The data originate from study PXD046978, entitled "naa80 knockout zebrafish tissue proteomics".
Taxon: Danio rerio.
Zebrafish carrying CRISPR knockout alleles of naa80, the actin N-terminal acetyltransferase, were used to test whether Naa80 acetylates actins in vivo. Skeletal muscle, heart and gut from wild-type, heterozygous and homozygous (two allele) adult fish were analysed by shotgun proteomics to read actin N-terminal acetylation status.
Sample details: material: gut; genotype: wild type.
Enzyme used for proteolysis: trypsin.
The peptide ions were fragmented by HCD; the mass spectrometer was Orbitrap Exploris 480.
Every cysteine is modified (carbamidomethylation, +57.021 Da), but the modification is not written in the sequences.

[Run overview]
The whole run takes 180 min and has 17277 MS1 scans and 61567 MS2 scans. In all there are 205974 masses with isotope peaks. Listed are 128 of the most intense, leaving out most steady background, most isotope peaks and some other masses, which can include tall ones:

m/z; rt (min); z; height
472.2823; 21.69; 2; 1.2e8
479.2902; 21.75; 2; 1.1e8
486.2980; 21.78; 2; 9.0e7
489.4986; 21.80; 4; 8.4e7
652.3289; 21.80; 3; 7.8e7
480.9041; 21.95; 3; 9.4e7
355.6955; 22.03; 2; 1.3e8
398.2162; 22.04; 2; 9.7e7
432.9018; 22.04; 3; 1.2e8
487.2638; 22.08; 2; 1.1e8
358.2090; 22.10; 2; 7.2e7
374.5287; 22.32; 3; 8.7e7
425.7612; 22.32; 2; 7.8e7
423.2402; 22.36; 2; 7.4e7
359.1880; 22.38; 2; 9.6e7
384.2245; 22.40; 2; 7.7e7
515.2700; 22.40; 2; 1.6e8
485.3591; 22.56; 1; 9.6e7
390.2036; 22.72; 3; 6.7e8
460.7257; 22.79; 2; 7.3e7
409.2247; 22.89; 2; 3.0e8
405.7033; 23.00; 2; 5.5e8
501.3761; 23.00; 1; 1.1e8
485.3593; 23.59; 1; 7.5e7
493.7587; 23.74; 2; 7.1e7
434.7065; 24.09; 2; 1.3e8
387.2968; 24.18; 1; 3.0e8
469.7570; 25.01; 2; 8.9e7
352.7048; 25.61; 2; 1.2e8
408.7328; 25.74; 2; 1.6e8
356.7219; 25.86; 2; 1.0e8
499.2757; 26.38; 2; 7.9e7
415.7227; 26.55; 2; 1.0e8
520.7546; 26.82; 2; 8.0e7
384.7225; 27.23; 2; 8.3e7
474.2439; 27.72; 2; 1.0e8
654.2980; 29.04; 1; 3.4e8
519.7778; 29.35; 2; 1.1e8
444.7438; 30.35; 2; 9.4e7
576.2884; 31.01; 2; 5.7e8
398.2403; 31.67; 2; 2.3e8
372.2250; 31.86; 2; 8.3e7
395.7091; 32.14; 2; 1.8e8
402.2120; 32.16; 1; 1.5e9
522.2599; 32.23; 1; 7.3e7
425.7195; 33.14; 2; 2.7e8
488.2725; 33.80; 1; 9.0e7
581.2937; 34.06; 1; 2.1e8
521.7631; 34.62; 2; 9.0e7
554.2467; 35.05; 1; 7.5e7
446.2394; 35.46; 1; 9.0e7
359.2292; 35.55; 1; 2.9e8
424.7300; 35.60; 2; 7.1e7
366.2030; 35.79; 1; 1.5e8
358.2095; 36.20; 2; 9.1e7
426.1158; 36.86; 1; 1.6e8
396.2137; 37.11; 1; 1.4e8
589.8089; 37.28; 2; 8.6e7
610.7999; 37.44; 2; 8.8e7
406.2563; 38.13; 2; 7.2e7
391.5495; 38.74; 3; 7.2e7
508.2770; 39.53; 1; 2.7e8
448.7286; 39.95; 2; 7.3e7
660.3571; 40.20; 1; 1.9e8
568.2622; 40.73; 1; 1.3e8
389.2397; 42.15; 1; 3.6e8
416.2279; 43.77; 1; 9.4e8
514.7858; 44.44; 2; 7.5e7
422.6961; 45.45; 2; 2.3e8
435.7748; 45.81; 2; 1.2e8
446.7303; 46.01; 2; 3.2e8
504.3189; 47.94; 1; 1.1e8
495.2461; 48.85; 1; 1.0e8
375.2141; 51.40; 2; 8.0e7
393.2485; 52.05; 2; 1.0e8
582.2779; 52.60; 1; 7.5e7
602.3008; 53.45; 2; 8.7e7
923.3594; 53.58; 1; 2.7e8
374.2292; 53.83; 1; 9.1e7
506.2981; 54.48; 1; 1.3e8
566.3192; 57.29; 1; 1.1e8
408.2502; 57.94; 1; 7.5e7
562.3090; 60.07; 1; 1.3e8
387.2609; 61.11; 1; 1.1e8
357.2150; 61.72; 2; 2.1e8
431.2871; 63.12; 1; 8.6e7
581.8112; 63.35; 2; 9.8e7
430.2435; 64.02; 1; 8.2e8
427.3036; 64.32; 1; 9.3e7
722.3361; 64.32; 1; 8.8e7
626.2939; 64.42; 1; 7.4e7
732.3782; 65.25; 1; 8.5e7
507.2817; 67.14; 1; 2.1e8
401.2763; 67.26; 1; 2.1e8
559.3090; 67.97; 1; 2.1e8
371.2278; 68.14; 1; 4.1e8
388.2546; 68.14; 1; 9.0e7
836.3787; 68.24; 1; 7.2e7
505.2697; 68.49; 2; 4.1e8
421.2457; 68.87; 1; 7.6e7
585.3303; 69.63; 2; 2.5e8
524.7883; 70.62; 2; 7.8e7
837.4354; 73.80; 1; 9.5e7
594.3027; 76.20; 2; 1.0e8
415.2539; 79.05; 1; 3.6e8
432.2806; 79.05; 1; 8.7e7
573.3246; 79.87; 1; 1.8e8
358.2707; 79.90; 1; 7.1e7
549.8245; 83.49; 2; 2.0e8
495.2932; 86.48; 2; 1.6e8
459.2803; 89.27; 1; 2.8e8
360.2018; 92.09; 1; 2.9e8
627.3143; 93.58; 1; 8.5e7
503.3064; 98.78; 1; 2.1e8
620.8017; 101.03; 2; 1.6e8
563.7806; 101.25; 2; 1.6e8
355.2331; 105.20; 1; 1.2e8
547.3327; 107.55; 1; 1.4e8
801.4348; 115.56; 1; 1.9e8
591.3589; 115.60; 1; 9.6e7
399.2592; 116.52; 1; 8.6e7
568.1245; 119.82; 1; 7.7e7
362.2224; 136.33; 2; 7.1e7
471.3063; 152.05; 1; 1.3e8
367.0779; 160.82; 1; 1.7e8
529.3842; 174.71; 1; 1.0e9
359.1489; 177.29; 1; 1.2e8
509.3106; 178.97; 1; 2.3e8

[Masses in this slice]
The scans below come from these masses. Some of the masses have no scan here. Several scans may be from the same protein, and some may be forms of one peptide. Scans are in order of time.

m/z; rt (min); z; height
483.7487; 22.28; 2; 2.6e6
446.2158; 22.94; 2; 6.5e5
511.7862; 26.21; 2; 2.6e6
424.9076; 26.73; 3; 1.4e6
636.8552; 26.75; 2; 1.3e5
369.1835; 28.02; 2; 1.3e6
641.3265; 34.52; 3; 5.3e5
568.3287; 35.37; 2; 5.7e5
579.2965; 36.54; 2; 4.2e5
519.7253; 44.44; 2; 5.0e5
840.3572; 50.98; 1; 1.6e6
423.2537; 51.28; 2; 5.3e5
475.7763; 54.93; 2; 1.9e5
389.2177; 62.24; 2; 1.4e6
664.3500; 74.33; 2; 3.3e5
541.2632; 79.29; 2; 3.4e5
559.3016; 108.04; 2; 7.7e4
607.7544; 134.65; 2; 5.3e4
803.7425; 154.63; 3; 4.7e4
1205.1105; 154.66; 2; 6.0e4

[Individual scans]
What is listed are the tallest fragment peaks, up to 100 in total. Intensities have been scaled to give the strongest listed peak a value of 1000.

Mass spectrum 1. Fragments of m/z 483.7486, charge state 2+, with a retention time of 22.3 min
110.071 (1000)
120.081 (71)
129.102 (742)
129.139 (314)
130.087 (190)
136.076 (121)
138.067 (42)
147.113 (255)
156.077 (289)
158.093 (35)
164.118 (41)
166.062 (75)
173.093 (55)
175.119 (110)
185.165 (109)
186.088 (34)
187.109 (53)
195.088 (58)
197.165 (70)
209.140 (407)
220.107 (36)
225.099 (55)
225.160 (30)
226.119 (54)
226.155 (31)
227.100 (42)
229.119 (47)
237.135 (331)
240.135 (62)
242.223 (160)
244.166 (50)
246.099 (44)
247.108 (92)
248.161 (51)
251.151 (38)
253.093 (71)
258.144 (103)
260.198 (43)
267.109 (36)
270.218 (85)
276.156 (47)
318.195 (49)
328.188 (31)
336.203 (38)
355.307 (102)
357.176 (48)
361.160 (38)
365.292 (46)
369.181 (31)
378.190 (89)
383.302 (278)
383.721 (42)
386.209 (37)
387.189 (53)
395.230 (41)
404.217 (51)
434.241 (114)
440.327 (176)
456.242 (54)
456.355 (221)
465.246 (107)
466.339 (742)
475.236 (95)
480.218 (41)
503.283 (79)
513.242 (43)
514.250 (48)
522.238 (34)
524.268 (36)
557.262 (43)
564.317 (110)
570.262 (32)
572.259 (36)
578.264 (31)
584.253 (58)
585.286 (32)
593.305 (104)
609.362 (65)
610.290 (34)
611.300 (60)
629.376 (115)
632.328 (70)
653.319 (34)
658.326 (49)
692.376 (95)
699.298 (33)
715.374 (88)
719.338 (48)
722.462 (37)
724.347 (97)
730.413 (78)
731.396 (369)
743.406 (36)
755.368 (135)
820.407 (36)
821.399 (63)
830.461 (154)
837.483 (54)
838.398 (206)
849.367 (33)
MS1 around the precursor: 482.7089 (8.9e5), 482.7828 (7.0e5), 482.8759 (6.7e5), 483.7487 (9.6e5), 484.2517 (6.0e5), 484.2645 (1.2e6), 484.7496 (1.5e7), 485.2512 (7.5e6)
Fragment assignments: y1 +K at 147.11; y2 +T at 248.16; y3 +F at 395.23; y4 +E at 524.27; y5 +E at 653.32; y6 +A at 724.35; y7 +N at 838.40; b6 at 719.34; y1-H2O at 129.10; y1-NH3 at 130.09; b2-NH3 at 226.12; parent-NH3²⁺ at 475.24; Imm-F at 120.08
Proposed peptides: {"KNAEEFTK": 0.90}
Source protein: E2 ubiquitin-conjugating enzyme (ube2l3b, A2BIR4)

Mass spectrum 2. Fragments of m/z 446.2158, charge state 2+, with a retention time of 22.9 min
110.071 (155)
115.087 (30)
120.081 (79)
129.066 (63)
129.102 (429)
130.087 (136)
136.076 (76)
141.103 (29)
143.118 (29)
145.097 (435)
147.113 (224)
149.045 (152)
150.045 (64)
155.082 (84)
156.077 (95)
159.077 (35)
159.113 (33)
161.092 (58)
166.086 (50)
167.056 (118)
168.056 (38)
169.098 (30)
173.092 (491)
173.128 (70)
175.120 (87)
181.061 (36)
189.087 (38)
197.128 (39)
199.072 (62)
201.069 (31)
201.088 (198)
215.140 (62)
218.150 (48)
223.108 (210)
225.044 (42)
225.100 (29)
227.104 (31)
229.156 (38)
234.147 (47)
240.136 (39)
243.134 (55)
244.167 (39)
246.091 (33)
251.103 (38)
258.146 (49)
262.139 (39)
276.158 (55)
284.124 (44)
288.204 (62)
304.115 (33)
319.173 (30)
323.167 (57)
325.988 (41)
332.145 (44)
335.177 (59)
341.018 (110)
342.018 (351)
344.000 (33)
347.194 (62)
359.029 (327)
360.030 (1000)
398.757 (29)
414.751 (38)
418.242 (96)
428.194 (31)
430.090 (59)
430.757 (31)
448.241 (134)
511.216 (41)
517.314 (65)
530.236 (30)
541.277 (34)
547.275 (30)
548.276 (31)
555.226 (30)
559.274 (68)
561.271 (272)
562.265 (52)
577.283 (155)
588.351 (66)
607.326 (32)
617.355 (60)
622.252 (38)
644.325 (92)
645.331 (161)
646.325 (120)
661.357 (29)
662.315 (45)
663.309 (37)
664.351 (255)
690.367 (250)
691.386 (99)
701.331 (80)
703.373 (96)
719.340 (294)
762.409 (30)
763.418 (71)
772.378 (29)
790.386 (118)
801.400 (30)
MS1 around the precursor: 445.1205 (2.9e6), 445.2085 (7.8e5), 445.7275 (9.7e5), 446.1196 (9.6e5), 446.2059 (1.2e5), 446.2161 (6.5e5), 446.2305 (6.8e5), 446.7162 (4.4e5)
Fragment assignments: y1 +K at 147.11; y3 +GM at 335.18; y5 +PE at 561.27; y6 +T at 662.32; y7 +G at 719.34; b2 +TA at 173.09; y1-H2O at 129.10; y1-NH3 at 130.09; y7-H2O at 701.33; b2-H2O at 155.08; a2 at 145.10; internal-PEG at 284.12
Proposed peptides: {"TAGTPEGMK": 0.99}
Source protein: Crystallin, zeta (quinone reductase) (cryz, A5PN39)

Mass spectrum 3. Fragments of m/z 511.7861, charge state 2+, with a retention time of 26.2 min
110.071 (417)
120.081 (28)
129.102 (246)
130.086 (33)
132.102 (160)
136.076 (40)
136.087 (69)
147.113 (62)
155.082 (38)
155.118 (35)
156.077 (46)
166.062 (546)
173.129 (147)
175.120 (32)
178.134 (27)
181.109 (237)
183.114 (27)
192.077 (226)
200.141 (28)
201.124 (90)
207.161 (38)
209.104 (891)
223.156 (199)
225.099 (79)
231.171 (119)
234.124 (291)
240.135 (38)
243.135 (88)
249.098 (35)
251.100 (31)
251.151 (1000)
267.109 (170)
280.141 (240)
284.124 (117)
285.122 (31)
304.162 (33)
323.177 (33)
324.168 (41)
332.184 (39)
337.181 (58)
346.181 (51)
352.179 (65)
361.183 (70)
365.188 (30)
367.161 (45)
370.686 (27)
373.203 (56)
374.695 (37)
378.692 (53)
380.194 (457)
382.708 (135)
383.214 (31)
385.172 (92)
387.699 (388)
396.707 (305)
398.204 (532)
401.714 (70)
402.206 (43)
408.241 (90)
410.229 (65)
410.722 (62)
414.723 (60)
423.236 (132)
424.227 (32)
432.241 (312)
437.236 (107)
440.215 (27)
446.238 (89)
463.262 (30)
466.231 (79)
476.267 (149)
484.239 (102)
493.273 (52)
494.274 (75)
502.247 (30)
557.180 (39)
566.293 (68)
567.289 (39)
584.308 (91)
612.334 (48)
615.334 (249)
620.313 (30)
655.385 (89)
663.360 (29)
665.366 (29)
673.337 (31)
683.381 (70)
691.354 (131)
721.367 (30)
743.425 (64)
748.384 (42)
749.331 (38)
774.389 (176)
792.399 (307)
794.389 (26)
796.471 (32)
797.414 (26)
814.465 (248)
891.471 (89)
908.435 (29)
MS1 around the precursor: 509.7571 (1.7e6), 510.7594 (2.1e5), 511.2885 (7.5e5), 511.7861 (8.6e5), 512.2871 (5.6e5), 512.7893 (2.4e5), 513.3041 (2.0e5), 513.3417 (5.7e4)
Fragment assignments: y1 +L at 132.10; y2 +V at 231.17; y6 at 615.33; y7 +K at 743.43; y8 +A at 814.47; y9²⁺ +H at 476.27; b2 +AH at 209.10; b3 +A at 280.14; b4 +K at 408.24; b7 +PGE at 691.35; b7²⁺ at 346.18; b8 +T at 792.40; b8²⁺ at 396.71; b9 +V at 891.47; b9²⁺ at 446.24; b7-H2O at 673.34; b8-H2O at 774.39; b8-H2O²⁺ at 387.70; b9-H2O²⁺ at 437.24; a2 at 181.11; a7 at 663.36; internal-PGE at 284.12; internal-PGET at 385.17; internal-PGETV at 484.24; Imm-H at 110.07
Proposed peptides: {"AHAKPGETVL": 0.99}
Source protein: Crystallin, zeta (quinone reductase) (cryz, A5PN39)

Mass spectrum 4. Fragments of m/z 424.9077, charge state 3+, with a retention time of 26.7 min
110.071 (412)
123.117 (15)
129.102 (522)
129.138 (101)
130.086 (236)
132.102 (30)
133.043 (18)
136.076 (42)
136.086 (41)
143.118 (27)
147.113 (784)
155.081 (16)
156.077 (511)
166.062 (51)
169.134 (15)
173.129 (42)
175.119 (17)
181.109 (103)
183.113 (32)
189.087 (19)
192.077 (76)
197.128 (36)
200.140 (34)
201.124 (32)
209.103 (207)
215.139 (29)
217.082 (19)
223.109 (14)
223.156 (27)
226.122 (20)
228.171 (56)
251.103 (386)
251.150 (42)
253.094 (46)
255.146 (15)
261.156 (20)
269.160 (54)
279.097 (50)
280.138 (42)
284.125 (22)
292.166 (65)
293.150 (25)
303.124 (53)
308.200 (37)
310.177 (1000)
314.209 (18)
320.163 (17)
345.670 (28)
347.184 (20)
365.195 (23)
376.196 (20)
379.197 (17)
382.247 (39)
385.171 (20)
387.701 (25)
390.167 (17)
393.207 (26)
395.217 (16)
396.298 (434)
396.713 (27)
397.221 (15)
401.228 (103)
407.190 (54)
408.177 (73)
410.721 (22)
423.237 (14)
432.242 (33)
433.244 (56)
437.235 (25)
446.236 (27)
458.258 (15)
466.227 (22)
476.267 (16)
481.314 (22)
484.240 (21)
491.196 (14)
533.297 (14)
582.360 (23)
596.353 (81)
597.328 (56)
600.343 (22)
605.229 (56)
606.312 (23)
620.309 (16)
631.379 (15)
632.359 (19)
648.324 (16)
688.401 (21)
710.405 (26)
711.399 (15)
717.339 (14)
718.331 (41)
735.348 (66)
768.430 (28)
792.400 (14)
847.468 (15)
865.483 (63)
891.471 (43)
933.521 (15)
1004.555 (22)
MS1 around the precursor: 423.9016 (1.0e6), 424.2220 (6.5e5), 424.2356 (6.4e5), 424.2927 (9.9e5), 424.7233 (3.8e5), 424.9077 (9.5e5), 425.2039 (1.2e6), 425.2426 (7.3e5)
Compared with scan 3, the neutral mass is about 250.14 Da heavier. Recurring here: that scan's b2, b3, b8, b9 and b9²⁺. Shifted by that mass: that scan's y1 to 382.25 (y3 here), y2 to 481.31 (y4 here), y6 to 865.48 (y8 here).
Fragment assignments: y1 +H at 156.08; y2 +I at 269.16; y3 +L at 382.25; y4 +V at 481.31; y5 +T at 582.36; y6 +E at 711.40; y7 +G at 768.43; y8 +P at 865.48; y8²⁺ at 433.24; y11³⁺ +HAK at 401.23; b2 +AH at 209.10; b3 +A at 280.14; b8 at 792.40; b9 +V at 891.47; b9²⁺ at 446.24; b10 +L at 1004.56; y2-H2O at 251.15; y8-H2O at 847.47; b8-H2O²⁺ at 387.70; b9-H2O²⁺ at 437.24; a2 at 181.11; internal-PGE at 284.13; internal-TVL at 314.21; internal-PGET at 385.17; internal-PGETV at 484.24; internal-PGETVL at 597.33; Imm-H at 110.07
Proposed peptides: {"AHAKPGETVLIH": 0.99}
Source protein: Crystallin, zeta (quinone reductase) (cryz, A5PN39)

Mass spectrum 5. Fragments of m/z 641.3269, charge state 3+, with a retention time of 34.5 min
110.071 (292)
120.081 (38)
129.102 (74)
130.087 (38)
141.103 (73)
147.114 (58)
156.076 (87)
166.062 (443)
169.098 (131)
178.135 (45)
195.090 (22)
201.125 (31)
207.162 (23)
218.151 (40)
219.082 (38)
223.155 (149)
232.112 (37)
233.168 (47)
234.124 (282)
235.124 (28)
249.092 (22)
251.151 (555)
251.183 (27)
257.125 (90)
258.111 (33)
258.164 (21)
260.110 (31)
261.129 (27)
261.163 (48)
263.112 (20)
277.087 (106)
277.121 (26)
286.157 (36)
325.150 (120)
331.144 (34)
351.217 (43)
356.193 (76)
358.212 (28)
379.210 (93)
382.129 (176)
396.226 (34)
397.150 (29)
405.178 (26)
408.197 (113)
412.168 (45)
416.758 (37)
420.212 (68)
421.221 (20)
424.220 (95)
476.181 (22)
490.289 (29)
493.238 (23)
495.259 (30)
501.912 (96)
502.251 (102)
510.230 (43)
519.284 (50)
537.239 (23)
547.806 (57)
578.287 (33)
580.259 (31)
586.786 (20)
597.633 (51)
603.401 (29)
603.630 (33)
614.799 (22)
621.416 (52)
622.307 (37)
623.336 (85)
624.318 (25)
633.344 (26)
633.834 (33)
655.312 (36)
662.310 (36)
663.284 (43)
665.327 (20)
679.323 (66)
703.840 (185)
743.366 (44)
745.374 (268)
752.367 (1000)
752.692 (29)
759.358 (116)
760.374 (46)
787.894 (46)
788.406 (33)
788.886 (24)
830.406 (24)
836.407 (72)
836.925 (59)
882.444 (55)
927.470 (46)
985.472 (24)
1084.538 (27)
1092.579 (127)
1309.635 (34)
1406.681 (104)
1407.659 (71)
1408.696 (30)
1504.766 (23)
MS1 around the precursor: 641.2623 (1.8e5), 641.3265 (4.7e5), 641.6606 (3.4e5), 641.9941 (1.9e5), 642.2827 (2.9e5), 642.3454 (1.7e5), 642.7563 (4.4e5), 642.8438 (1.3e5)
Fragment assignments: y1 +K at 147.11; y4 +SGE at 420.21; y5 +V at 519.28; y7 +PE at 745.37; y8 +H at 882.44; y10 +PL at 1092.58; y12 +GC at 1309.64; y12²⁺ at 655.31; y13 +P at 1406.68; y13²⁺ at 703.84; y14²⁺ +P at 752.37; y15²⁺ +A at 787.89; y16²⁺ +P at 836.41; y17³⁺ +H at 603.63; b2 +IH at 251.15; b8 at 830.41; b9 +P at 927.47; y1-H2O at 129.10; y1-NH3 at 130.09; y5-NH3 at 502.25; y14-H2O²⁺ at 743.37; a2 at 223.16; internal-PA-CO at 141.10; internal-PA at 169.10; internal-PPGC at 412.17; internal-PAPPGC at 580.26; internal-PPGCPL at 622.31; internal-PGCPLH at 662.31; Imm-H at 110.07
Proposed peptides: {"IHPAPPGCPLHPEVSGEK": 0.99}
Source protein: Interferon-induced protein with tetratricopeptide repeats 15 (ifit15, A0A8M1P5X8)

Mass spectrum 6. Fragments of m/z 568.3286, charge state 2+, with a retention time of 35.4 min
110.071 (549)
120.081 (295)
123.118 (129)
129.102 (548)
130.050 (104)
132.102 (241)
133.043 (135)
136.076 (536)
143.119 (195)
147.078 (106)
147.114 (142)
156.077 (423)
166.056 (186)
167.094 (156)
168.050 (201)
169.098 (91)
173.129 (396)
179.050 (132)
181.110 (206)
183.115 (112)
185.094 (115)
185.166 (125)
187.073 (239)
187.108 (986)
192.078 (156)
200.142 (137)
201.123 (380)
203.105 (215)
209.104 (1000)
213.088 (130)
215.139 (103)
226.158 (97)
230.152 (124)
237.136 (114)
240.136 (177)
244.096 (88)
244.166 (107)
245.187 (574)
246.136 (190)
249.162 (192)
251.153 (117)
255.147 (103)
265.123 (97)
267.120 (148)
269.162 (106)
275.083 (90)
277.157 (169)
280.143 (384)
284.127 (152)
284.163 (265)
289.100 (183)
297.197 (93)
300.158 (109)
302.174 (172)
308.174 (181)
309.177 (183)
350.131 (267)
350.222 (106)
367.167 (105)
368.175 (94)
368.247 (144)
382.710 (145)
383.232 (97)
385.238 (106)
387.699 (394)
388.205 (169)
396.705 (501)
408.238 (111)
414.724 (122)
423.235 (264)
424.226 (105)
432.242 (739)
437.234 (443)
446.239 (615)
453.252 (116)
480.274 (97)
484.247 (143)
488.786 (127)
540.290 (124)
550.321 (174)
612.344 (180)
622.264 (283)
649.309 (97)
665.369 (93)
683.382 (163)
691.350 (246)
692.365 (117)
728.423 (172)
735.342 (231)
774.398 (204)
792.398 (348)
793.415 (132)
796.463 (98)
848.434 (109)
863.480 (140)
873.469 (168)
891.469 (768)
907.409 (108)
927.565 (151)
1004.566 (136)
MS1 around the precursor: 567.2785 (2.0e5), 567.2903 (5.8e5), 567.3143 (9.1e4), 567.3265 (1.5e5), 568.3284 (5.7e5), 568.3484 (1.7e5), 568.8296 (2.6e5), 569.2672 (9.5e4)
Relative to scan 3, this peptide measures about 113.09 Da heavier. Recurring here: that scan's b3, b4, b7, b8, b8²⁺, b9, b9²⁺ and y1. Moved by the same mass: that scan's y6 to 728.42 (y7 here), y8 to 927.57 (y9 here).
Fragment assignments: y1 +I at 132.10; y2 +L at 245.19; y7 at 728.42; y9 +AK at 927.57; b2 +AH at 209.10; b3 +A at 280.14; b4 +K at 408.24; b7 +PGE at 691.35; b8 +T at 792.40; b8²⁺ at 396.71; b9 +V at 891.47; b9²⁺ at 446.24; b10 +L at 1004.57; b8-H2O at 774.40; b8-H2O²⁺ at 387.70; b9-H2O at 873.47; b9-H2O²⁺ at 437.23; a2 at 181.11; a9 at 863.48; internal-PGE at 284.13; Imm-H at 110.07
Proposed peptides: {"AHAKPGETVLI": 0.99}
Source protein: Crystallin, zeta (quinone reductase) (cryz, A5PN39)

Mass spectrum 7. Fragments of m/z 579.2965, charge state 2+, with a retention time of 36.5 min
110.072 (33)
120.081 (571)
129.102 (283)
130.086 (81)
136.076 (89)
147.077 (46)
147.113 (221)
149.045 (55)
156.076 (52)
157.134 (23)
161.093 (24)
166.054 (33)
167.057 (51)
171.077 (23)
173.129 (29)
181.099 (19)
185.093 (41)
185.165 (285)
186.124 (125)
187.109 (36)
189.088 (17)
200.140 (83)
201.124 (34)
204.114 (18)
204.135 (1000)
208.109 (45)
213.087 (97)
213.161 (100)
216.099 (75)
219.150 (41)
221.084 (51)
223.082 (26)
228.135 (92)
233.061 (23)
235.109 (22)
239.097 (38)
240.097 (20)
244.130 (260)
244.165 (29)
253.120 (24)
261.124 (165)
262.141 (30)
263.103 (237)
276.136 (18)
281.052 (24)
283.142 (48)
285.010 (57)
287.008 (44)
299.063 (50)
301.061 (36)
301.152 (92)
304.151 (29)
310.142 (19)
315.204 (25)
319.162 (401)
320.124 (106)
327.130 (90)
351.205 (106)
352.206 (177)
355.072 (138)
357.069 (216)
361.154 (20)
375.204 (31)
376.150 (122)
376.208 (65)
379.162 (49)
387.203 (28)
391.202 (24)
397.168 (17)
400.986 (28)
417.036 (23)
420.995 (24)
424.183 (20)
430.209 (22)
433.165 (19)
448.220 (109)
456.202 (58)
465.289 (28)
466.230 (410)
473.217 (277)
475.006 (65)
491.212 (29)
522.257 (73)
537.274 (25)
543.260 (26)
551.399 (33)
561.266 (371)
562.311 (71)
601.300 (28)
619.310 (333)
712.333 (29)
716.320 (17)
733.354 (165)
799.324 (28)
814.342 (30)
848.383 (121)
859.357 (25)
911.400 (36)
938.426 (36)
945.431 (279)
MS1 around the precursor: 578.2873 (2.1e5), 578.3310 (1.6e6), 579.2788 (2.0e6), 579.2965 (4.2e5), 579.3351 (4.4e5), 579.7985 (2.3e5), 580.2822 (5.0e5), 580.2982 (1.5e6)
Fragment assignments: y1 +K at 147.11; y2 +D at 262.14; y4 +PY at 522.26; y5 +P at 619.31; y6 +N at 733.35; y7 +D at 848.38; y8 +P at 945.43; y8²⁺ at 473.22; b2 +IV at 213.16; y1-H2O at 129.10; y1-NH3 at 130.09; y2-H2O at 244.13; y5-H2O at 601.30; y5-H2O²⁺ at 301.15; y6-NH3 at 716.32; a2 at 185.17; internal-PDN at 327.13; internal-PYD at 376.15; internal-PDNP at 424.18; Imm-Y at 136.08
Proposed peptides: {"IVPDNPPYDK": 0.99}
Source protein: E2 ubiquitin-conjugating enzyme (ube2l3b, A2BIR4)

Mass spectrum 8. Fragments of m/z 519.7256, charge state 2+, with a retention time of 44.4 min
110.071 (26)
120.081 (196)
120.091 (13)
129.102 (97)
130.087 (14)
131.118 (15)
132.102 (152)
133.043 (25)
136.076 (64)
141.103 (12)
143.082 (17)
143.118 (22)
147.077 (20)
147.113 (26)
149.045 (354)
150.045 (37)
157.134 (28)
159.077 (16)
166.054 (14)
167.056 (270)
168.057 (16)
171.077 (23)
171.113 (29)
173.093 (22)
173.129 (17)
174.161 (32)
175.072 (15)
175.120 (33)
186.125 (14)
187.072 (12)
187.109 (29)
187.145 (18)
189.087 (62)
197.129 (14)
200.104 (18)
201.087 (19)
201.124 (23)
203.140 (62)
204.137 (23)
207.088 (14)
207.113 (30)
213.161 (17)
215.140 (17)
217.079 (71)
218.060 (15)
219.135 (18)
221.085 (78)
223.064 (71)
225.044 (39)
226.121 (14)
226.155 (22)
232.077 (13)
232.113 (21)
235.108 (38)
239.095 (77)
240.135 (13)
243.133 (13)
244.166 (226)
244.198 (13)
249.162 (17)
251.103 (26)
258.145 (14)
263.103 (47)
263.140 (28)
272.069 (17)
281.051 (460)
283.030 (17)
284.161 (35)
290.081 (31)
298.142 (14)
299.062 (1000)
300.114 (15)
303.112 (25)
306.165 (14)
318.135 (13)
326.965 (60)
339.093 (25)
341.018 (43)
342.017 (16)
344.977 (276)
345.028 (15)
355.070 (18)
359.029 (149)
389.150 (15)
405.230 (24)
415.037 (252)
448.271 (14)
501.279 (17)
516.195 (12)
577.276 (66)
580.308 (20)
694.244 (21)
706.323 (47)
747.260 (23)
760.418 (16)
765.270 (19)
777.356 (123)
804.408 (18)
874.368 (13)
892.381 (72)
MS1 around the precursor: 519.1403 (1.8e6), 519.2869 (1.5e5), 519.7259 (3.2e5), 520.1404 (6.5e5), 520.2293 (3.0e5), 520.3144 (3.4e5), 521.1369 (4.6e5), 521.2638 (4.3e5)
Fragment assignments: y1 +L at 132.10; y2 +A at 203.14; b2 +SE at 217.08; b3 +T at 318.14; b6 +SEC at 694.24; b7 +A at 765.27; b3-H2O at 300.11; b5-H2O at 516.20; b7-H2O at 747.26; a2 at 189.09; Imm-C(cam) at 133.04
Proposed peptides: {"SETSECAAAL": 0.75, "anything else": 0.25}
Source protein: Crystallin, zeta (quinone reductase) (cryz, A5PN39), if the peptide is right

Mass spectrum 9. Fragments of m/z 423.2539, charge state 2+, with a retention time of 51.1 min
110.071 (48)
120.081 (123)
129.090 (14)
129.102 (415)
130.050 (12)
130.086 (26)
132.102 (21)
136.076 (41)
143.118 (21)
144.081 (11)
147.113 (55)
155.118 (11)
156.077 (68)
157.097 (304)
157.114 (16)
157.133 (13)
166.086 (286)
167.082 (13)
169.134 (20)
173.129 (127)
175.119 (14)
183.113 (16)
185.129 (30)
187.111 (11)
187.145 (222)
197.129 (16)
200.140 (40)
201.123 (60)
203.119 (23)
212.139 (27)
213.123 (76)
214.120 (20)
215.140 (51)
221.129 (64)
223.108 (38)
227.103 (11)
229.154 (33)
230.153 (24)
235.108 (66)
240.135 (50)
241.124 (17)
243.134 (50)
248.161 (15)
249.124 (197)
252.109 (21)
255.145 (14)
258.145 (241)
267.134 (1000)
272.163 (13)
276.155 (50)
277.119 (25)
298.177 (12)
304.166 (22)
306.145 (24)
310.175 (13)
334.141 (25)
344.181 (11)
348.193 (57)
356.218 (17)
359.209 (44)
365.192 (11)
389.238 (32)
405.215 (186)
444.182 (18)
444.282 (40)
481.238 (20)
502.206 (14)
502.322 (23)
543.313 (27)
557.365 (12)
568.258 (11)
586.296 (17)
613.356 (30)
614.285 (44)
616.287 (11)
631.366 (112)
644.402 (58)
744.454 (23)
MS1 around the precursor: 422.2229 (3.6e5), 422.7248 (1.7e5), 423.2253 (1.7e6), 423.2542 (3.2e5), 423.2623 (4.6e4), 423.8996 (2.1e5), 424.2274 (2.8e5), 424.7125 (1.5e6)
Fragment assignments: y1 +K at 147.11; y2 +E at 276.16; y3 +L at 389.24; y4 +L at 502.32; y5 +E at 631.37; y6 +I at 744.45; b2 +TI at 215.14; b3 +E at 344.18; y1-H2O at 129.10; y1-NH3 at 130.09; y2-H2O at 258.15; y5-H2O at 613.36; b2-H2O at 197.13; a2 at 187.15
Proposed peptides: {"TIELLEK": 0.95}
Source protein: Interferon-induced protein with tetratricopeptide repeats 15 (ifit15, A0A8M1P5X8)

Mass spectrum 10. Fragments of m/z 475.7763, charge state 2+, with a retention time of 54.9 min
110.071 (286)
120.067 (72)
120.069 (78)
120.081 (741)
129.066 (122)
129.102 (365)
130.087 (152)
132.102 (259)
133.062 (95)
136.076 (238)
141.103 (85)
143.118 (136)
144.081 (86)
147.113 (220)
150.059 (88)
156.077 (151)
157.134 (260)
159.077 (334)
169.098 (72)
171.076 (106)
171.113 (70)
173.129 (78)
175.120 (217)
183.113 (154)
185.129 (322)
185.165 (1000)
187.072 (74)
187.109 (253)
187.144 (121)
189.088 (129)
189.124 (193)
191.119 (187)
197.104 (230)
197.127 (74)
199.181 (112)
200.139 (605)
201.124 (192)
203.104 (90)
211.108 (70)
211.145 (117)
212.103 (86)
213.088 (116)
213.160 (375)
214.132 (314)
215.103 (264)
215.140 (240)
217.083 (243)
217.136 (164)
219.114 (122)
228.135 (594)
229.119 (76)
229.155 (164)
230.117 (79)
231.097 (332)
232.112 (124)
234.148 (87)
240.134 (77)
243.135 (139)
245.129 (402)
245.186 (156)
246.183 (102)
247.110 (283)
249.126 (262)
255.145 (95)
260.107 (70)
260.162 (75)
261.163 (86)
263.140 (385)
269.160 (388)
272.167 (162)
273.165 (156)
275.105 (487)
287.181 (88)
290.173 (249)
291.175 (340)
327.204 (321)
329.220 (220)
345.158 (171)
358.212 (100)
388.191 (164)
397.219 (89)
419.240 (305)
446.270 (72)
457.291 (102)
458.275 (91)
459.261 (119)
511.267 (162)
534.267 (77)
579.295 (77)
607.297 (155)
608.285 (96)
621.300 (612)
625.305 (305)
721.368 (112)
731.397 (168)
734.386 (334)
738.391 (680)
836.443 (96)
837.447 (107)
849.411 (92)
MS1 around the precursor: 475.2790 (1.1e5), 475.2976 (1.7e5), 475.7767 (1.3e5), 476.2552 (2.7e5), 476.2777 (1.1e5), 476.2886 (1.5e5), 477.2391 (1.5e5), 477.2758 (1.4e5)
Fragment assignments: y1 +L at 132.10; y2 +H at 269.16; y4 +GA at 397.22; y5 +N at 511.27; y6 +N at 625.31; y7 +L at 738.39; b2 +LV at 213.16; y6-NH3 at 608.29; y7-NH3 at 721.37; a2 at 185.17; internal-VLN at 327.20; Imm-H at 110.07
Proposed peptides: {"LVLNNGAHL": 0.99}
Source protein: Crystallin, zeta (quinone reductase) (cryz, A5PN39)

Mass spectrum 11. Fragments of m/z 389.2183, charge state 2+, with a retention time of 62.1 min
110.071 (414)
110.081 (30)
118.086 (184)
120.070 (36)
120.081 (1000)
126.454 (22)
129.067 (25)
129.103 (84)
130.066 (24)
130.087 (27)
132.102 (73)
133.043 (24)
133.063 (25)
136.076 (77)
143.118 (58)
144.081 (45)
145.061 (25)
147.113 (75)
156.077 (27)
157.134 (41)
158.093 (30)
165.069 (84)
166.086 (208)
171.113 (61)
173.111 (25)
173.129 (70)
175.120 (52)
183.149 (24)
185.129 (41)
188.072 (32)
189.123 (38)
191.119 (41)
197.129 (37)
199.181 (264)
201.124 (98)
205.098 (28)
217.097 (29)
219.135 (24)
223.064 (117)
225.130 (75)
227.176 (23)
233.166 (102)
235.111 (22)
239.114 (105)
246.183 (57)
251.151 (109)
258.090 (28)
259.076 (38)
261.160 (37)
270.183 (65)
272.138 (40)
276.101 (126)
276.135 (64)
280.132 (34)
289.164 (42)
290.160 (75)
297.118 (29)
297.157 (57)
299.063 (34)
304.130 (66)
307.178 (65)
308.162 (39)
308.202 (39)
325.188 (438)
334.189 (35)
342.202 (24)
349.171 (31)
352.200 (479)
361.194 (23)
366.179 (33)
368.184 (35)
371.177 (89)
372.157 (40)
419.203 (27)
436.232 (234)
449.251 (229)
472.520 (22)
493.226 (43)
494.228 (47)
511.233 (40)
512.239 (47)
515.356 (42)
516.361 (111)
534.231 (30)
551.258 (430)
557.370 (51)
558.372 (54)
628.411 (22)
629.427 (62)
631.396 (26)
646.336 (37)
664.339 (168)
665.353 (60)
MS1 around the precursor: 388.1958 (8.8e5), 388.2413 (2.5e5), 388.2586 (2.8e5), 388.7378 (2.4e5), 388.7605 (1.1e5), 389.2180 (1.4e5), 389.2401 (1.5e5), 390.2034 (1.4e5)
Fragment assignments: y1 +R at 175.12; y3 +GG at 289.16; y4 +F at 436.23; y5 +D at 551.26; y5²⁺ at 276.14; y6 +L at 664.34; b2 +LL at 227.18; b3 +D at 342.20; y1-NH3 at 158.09; y3-NH3 at 272.14; y4-NH3 at 419.20; y5-NH3 at 534.23; y6-H2O at 646.34; a2 at 199.18; Imm-F at 120.08
Proposed peptides: {"LLDFGGR": 0.98}
Source protein: Crystallin, zeta (quinone reductase) (cryz, A5PN39)

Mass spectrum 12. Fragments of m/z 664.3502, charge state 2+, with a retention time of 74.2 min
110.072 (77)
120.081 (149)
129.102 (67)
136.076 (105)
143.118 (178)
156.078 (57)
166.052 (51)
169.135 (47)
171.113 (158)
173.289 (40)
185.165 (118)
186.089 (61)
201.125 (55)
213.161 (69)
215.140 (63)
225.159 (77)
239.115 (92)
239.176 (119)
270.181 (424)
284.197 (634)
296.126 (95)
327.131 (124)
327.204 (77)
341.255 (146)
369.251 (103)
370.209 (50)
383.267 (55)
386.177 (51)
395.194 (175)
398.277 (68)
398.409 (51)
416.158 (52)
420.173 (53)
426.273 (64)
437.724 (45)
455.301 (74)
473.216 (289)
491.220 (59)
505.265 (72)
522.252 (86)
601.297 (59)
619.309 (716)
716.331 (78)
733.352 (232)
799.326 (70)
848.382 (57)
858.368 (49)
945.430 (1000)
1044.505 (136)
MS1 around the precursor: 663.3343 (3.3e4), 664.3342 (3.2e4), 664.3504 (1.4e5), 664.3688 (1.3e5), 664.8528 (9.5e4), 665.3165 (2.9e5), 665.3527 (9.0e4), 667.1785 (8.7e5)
Against scan 7, the neutral mass is about 170.11 Da heavier. Recurring here: scan 7's y4, y5, y6, y7, y8 and y8²⁺. Moved by the same mass: that scan's b2 to 383.27 (b4 here).
Fragment assignments: y4 at 522.25; y5 +P at 619.31; y6 +N at 733.35; y7 +D at 848.38; y8 +P at 945.43; y8²⁺ at 473.22; y9 +V at 1044.51; b2 +GL at 171.11; b3 +I at 284.20; b4 +V at 383.27; y1-H2O at 129.10; y5-H2O at 601.30; y6-NH3 at 716.33; a2 at 143.12; internal-IV-CO at 185.17; internal-IV at 213.16; internal-PDN at 327.13; Imm-Y at 136.08
Proposed peptides: {"GLIVPDNPPYDK": 0.99}
Source protein: E2 ubiquitin-conjugating enzyme (ube2l3b, A2BIR4)

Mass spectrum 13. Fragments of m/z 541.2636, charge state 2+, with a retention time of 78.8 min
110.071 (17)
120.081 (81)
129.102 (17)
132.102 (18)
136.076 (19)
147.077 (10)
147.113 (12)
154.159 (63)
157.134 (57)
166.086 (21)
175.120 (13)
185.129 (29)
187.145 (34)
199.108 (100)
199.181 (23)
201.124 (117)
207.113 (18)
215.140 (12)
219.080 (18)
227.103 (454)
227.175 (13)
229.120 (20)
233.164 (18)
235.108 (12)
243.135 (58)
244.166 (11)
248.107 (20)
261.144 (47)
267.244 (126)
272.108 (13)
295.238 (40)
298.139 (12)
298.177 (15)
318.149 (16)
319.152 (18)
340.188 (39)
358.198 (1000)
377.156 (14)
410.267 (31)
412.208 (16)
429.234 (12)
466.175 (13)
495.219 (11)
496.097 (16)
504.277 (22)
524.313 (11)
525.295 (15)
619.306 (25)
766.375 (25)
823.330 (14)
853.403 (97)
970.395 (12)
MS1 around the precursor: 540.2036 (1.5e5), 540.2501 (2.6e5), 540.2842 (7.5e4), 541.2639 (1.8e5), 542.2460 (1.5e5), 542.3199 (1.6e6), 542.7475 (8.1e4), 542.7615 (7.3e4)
Fragment assignments: y1 +R at 175.12; y4 +ESI at 504.28; y5 +D at 619.31; y6 +F at 766.38; y7 +S at 853.40; b2 +DI at 229.12; b3-H2O at 298.14; a2 at 201.12; Imm-F at 120.08
Proposed peptides: {"DISFDESIR": 0.85, "anything else": 0.15}
Source protein: Interferon-induced protein with tetratricopeptide repeats 15 (ifit15, A0A8M1P5X8)

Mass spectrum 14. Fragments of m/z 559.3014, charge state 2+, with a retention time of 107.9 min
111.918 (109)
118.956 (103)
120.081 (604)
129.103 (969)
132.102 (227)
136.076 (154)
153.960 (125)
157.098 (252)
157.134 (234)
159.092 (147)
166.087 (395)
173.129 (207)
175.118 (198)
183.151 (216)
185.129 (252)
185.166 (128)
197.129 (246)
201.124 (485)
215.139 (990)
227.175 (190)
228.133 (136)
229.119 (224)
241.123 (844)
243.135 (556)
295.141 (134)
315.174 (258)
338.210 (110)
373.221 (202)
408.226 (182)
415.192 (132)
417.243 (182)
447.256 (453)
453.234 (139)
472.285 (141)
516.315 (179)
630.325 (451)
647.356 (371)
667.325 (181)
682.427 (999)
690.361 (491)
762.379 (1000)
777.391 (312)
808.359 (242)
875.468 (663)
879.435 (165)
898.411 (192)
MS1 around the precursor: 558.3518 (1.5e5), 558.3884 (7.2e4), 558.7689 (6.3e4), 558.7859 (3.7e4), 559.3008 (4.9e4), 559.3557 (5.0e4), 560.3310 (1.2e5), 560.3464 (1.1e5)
Fragment assignments: y1 +R at 175.12; y3 +LE at 417.24; y4 +V at 516.32; y5 +M at 647.36; y6 +D at 762.38; y7 +I at 875.47; b2 +EI at 243.14; y5-NH3 at 630.33; y5-H2O²⁺ at 315.17; b3-H2O at 338.21; b4-H2O at 453.23; a2 at 215.14
Proposed peptides: {"EIIDMVLER": 0.95}
Source protein: a variant or close relative of Tubulin, alpha 2 isoform X1 (tuba2, A0AC58GPU6)

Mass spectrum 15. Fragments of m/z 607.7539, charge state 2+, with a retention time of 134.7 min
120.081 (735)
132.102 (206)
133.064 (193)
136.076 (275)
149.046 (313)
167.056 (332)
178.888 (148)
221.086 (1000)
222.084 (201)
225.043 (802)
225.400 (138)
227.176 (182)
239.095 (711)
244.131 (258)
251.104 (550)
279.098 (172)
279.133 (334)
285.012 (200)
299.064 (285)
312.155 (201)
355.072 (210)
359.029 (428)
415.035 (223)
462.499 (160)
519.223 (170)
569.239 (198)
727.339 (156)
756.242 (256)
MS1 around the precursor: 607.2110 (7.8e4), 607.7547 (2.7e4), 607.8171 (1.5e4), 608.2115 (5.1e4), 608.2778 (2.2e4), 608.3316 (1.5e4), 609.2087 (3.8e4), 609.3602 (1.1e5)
Fragment assignments: nothing assigned
Proposed peptides: unassigned

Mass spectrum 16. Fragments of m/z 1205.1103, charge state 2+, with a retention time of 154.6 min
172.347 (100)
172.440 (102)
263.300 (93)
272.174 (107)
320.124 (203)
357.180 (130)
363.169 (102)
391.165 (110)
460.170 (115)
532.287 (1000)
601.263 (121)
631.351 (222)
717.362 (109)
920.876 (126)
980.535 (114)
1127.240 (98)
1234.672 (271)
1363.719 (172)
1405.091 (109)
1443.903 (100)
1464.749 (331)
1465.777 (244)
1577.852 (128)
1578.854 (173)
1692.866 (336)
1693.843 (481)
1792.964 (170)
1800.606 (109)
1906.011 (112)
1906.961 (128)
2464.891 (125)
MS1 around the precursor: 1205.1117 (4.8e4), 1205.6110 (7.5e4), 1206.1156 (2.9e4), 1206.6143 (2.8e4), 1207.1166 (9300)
Fragment assignments: y2 +PR at 272.17; y4 +PY at 532.29; y5 +V at 631.35; y10 at 1234.67; y11 +E at 1363.72; y12 +T at 1464.75; y13 +L at 1577.85; y14 +D at 1692.87; y16 +NV at 1906.01; b3 +FDG at 320.12; b4 +A at 391.17; b7 +LNV at 717.36; b6-NH3 at 601.26; a4 at 363.17; internal-DGAL at 357.18; y13 iso1 at 1578.85
Proposed peptides: {"FDGALNVDLTEFQTNLVPYPR": 0.99}
Source protein: Tubulin, alpha 2 isoform X1 (tuba2, A0AC58GPU6)

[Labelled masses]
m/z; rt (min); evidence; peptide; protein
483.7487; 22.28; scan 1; KNAEEFTK; ube2l3b
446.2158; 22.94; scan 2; TAGTPEGMK; cryz
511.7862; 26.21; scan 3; AHAKPGETVL; cryz
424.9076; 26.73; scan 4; AHAKPGETVLIH; cryz
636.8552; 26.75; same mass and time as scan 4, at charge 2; AHAKPGETVLIH; cryz
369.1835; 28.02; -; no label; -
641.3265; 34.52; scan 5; IHPAPPGCPLHPEVSGEK; ifit15
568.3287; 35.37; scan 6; AHAKPGETVLI; cryz
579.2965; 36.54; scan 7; IVPDNPPYDK; ube2l3b
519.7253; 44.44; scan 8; SETSECAAAL (uncertain); cryz, if the peptide is right
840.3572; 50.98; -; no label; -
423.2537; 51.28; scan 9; TIELLEK; ifit15
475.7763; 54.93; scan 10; LVLNNGAHL; cryz
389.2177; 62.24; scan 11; LLDFGGR; cryz
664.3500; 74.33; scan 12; GLIVPDNPPYDK; ube2l3b
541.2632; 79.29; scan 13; DISFDESIR; ifit15
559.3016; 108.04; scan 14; EIIDMVLER; a variant or close relative of tuba2
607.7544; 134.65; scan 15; no label; -
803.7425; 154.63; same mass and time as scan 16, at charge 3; FDGALNVDLTEFQTNLVPYPR; tuba2
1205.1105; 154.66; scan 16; FDGALNVDLTEFQTNLVPYPR; tuba2

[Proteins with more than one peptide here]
- Scans 1, 7 and 12: 3 peptides of E2 ubiquitin-conjugating enzyme (ube2l3b, A2BIR4). These scans cover residues 73-84 and 174-181 of its 190 residues.
- Scans 2, 3, 4, 6, 10 and 11: 6 peptides of Crystallin, zeta (quinone reductase) (cryz, A5PN39). These scans cover residues 143-154, 178-195 and 235-241 of its 328 residues. Scan 8 may belong here too.
- Scans 5, 9 and 13: 3 peptides of Interferon-induced protein with tetratricopeptide repeats 15 (ifit15, A0A8M1P5X8). These scans cover residues 121-138, 257-265 and 309-315 of its 429 residues.
- Scans 14 and 16: 2 peptides of Tubulin, alpha 2 isoform X1 (tuba2, A0AC58GPU6) or of its close relatives.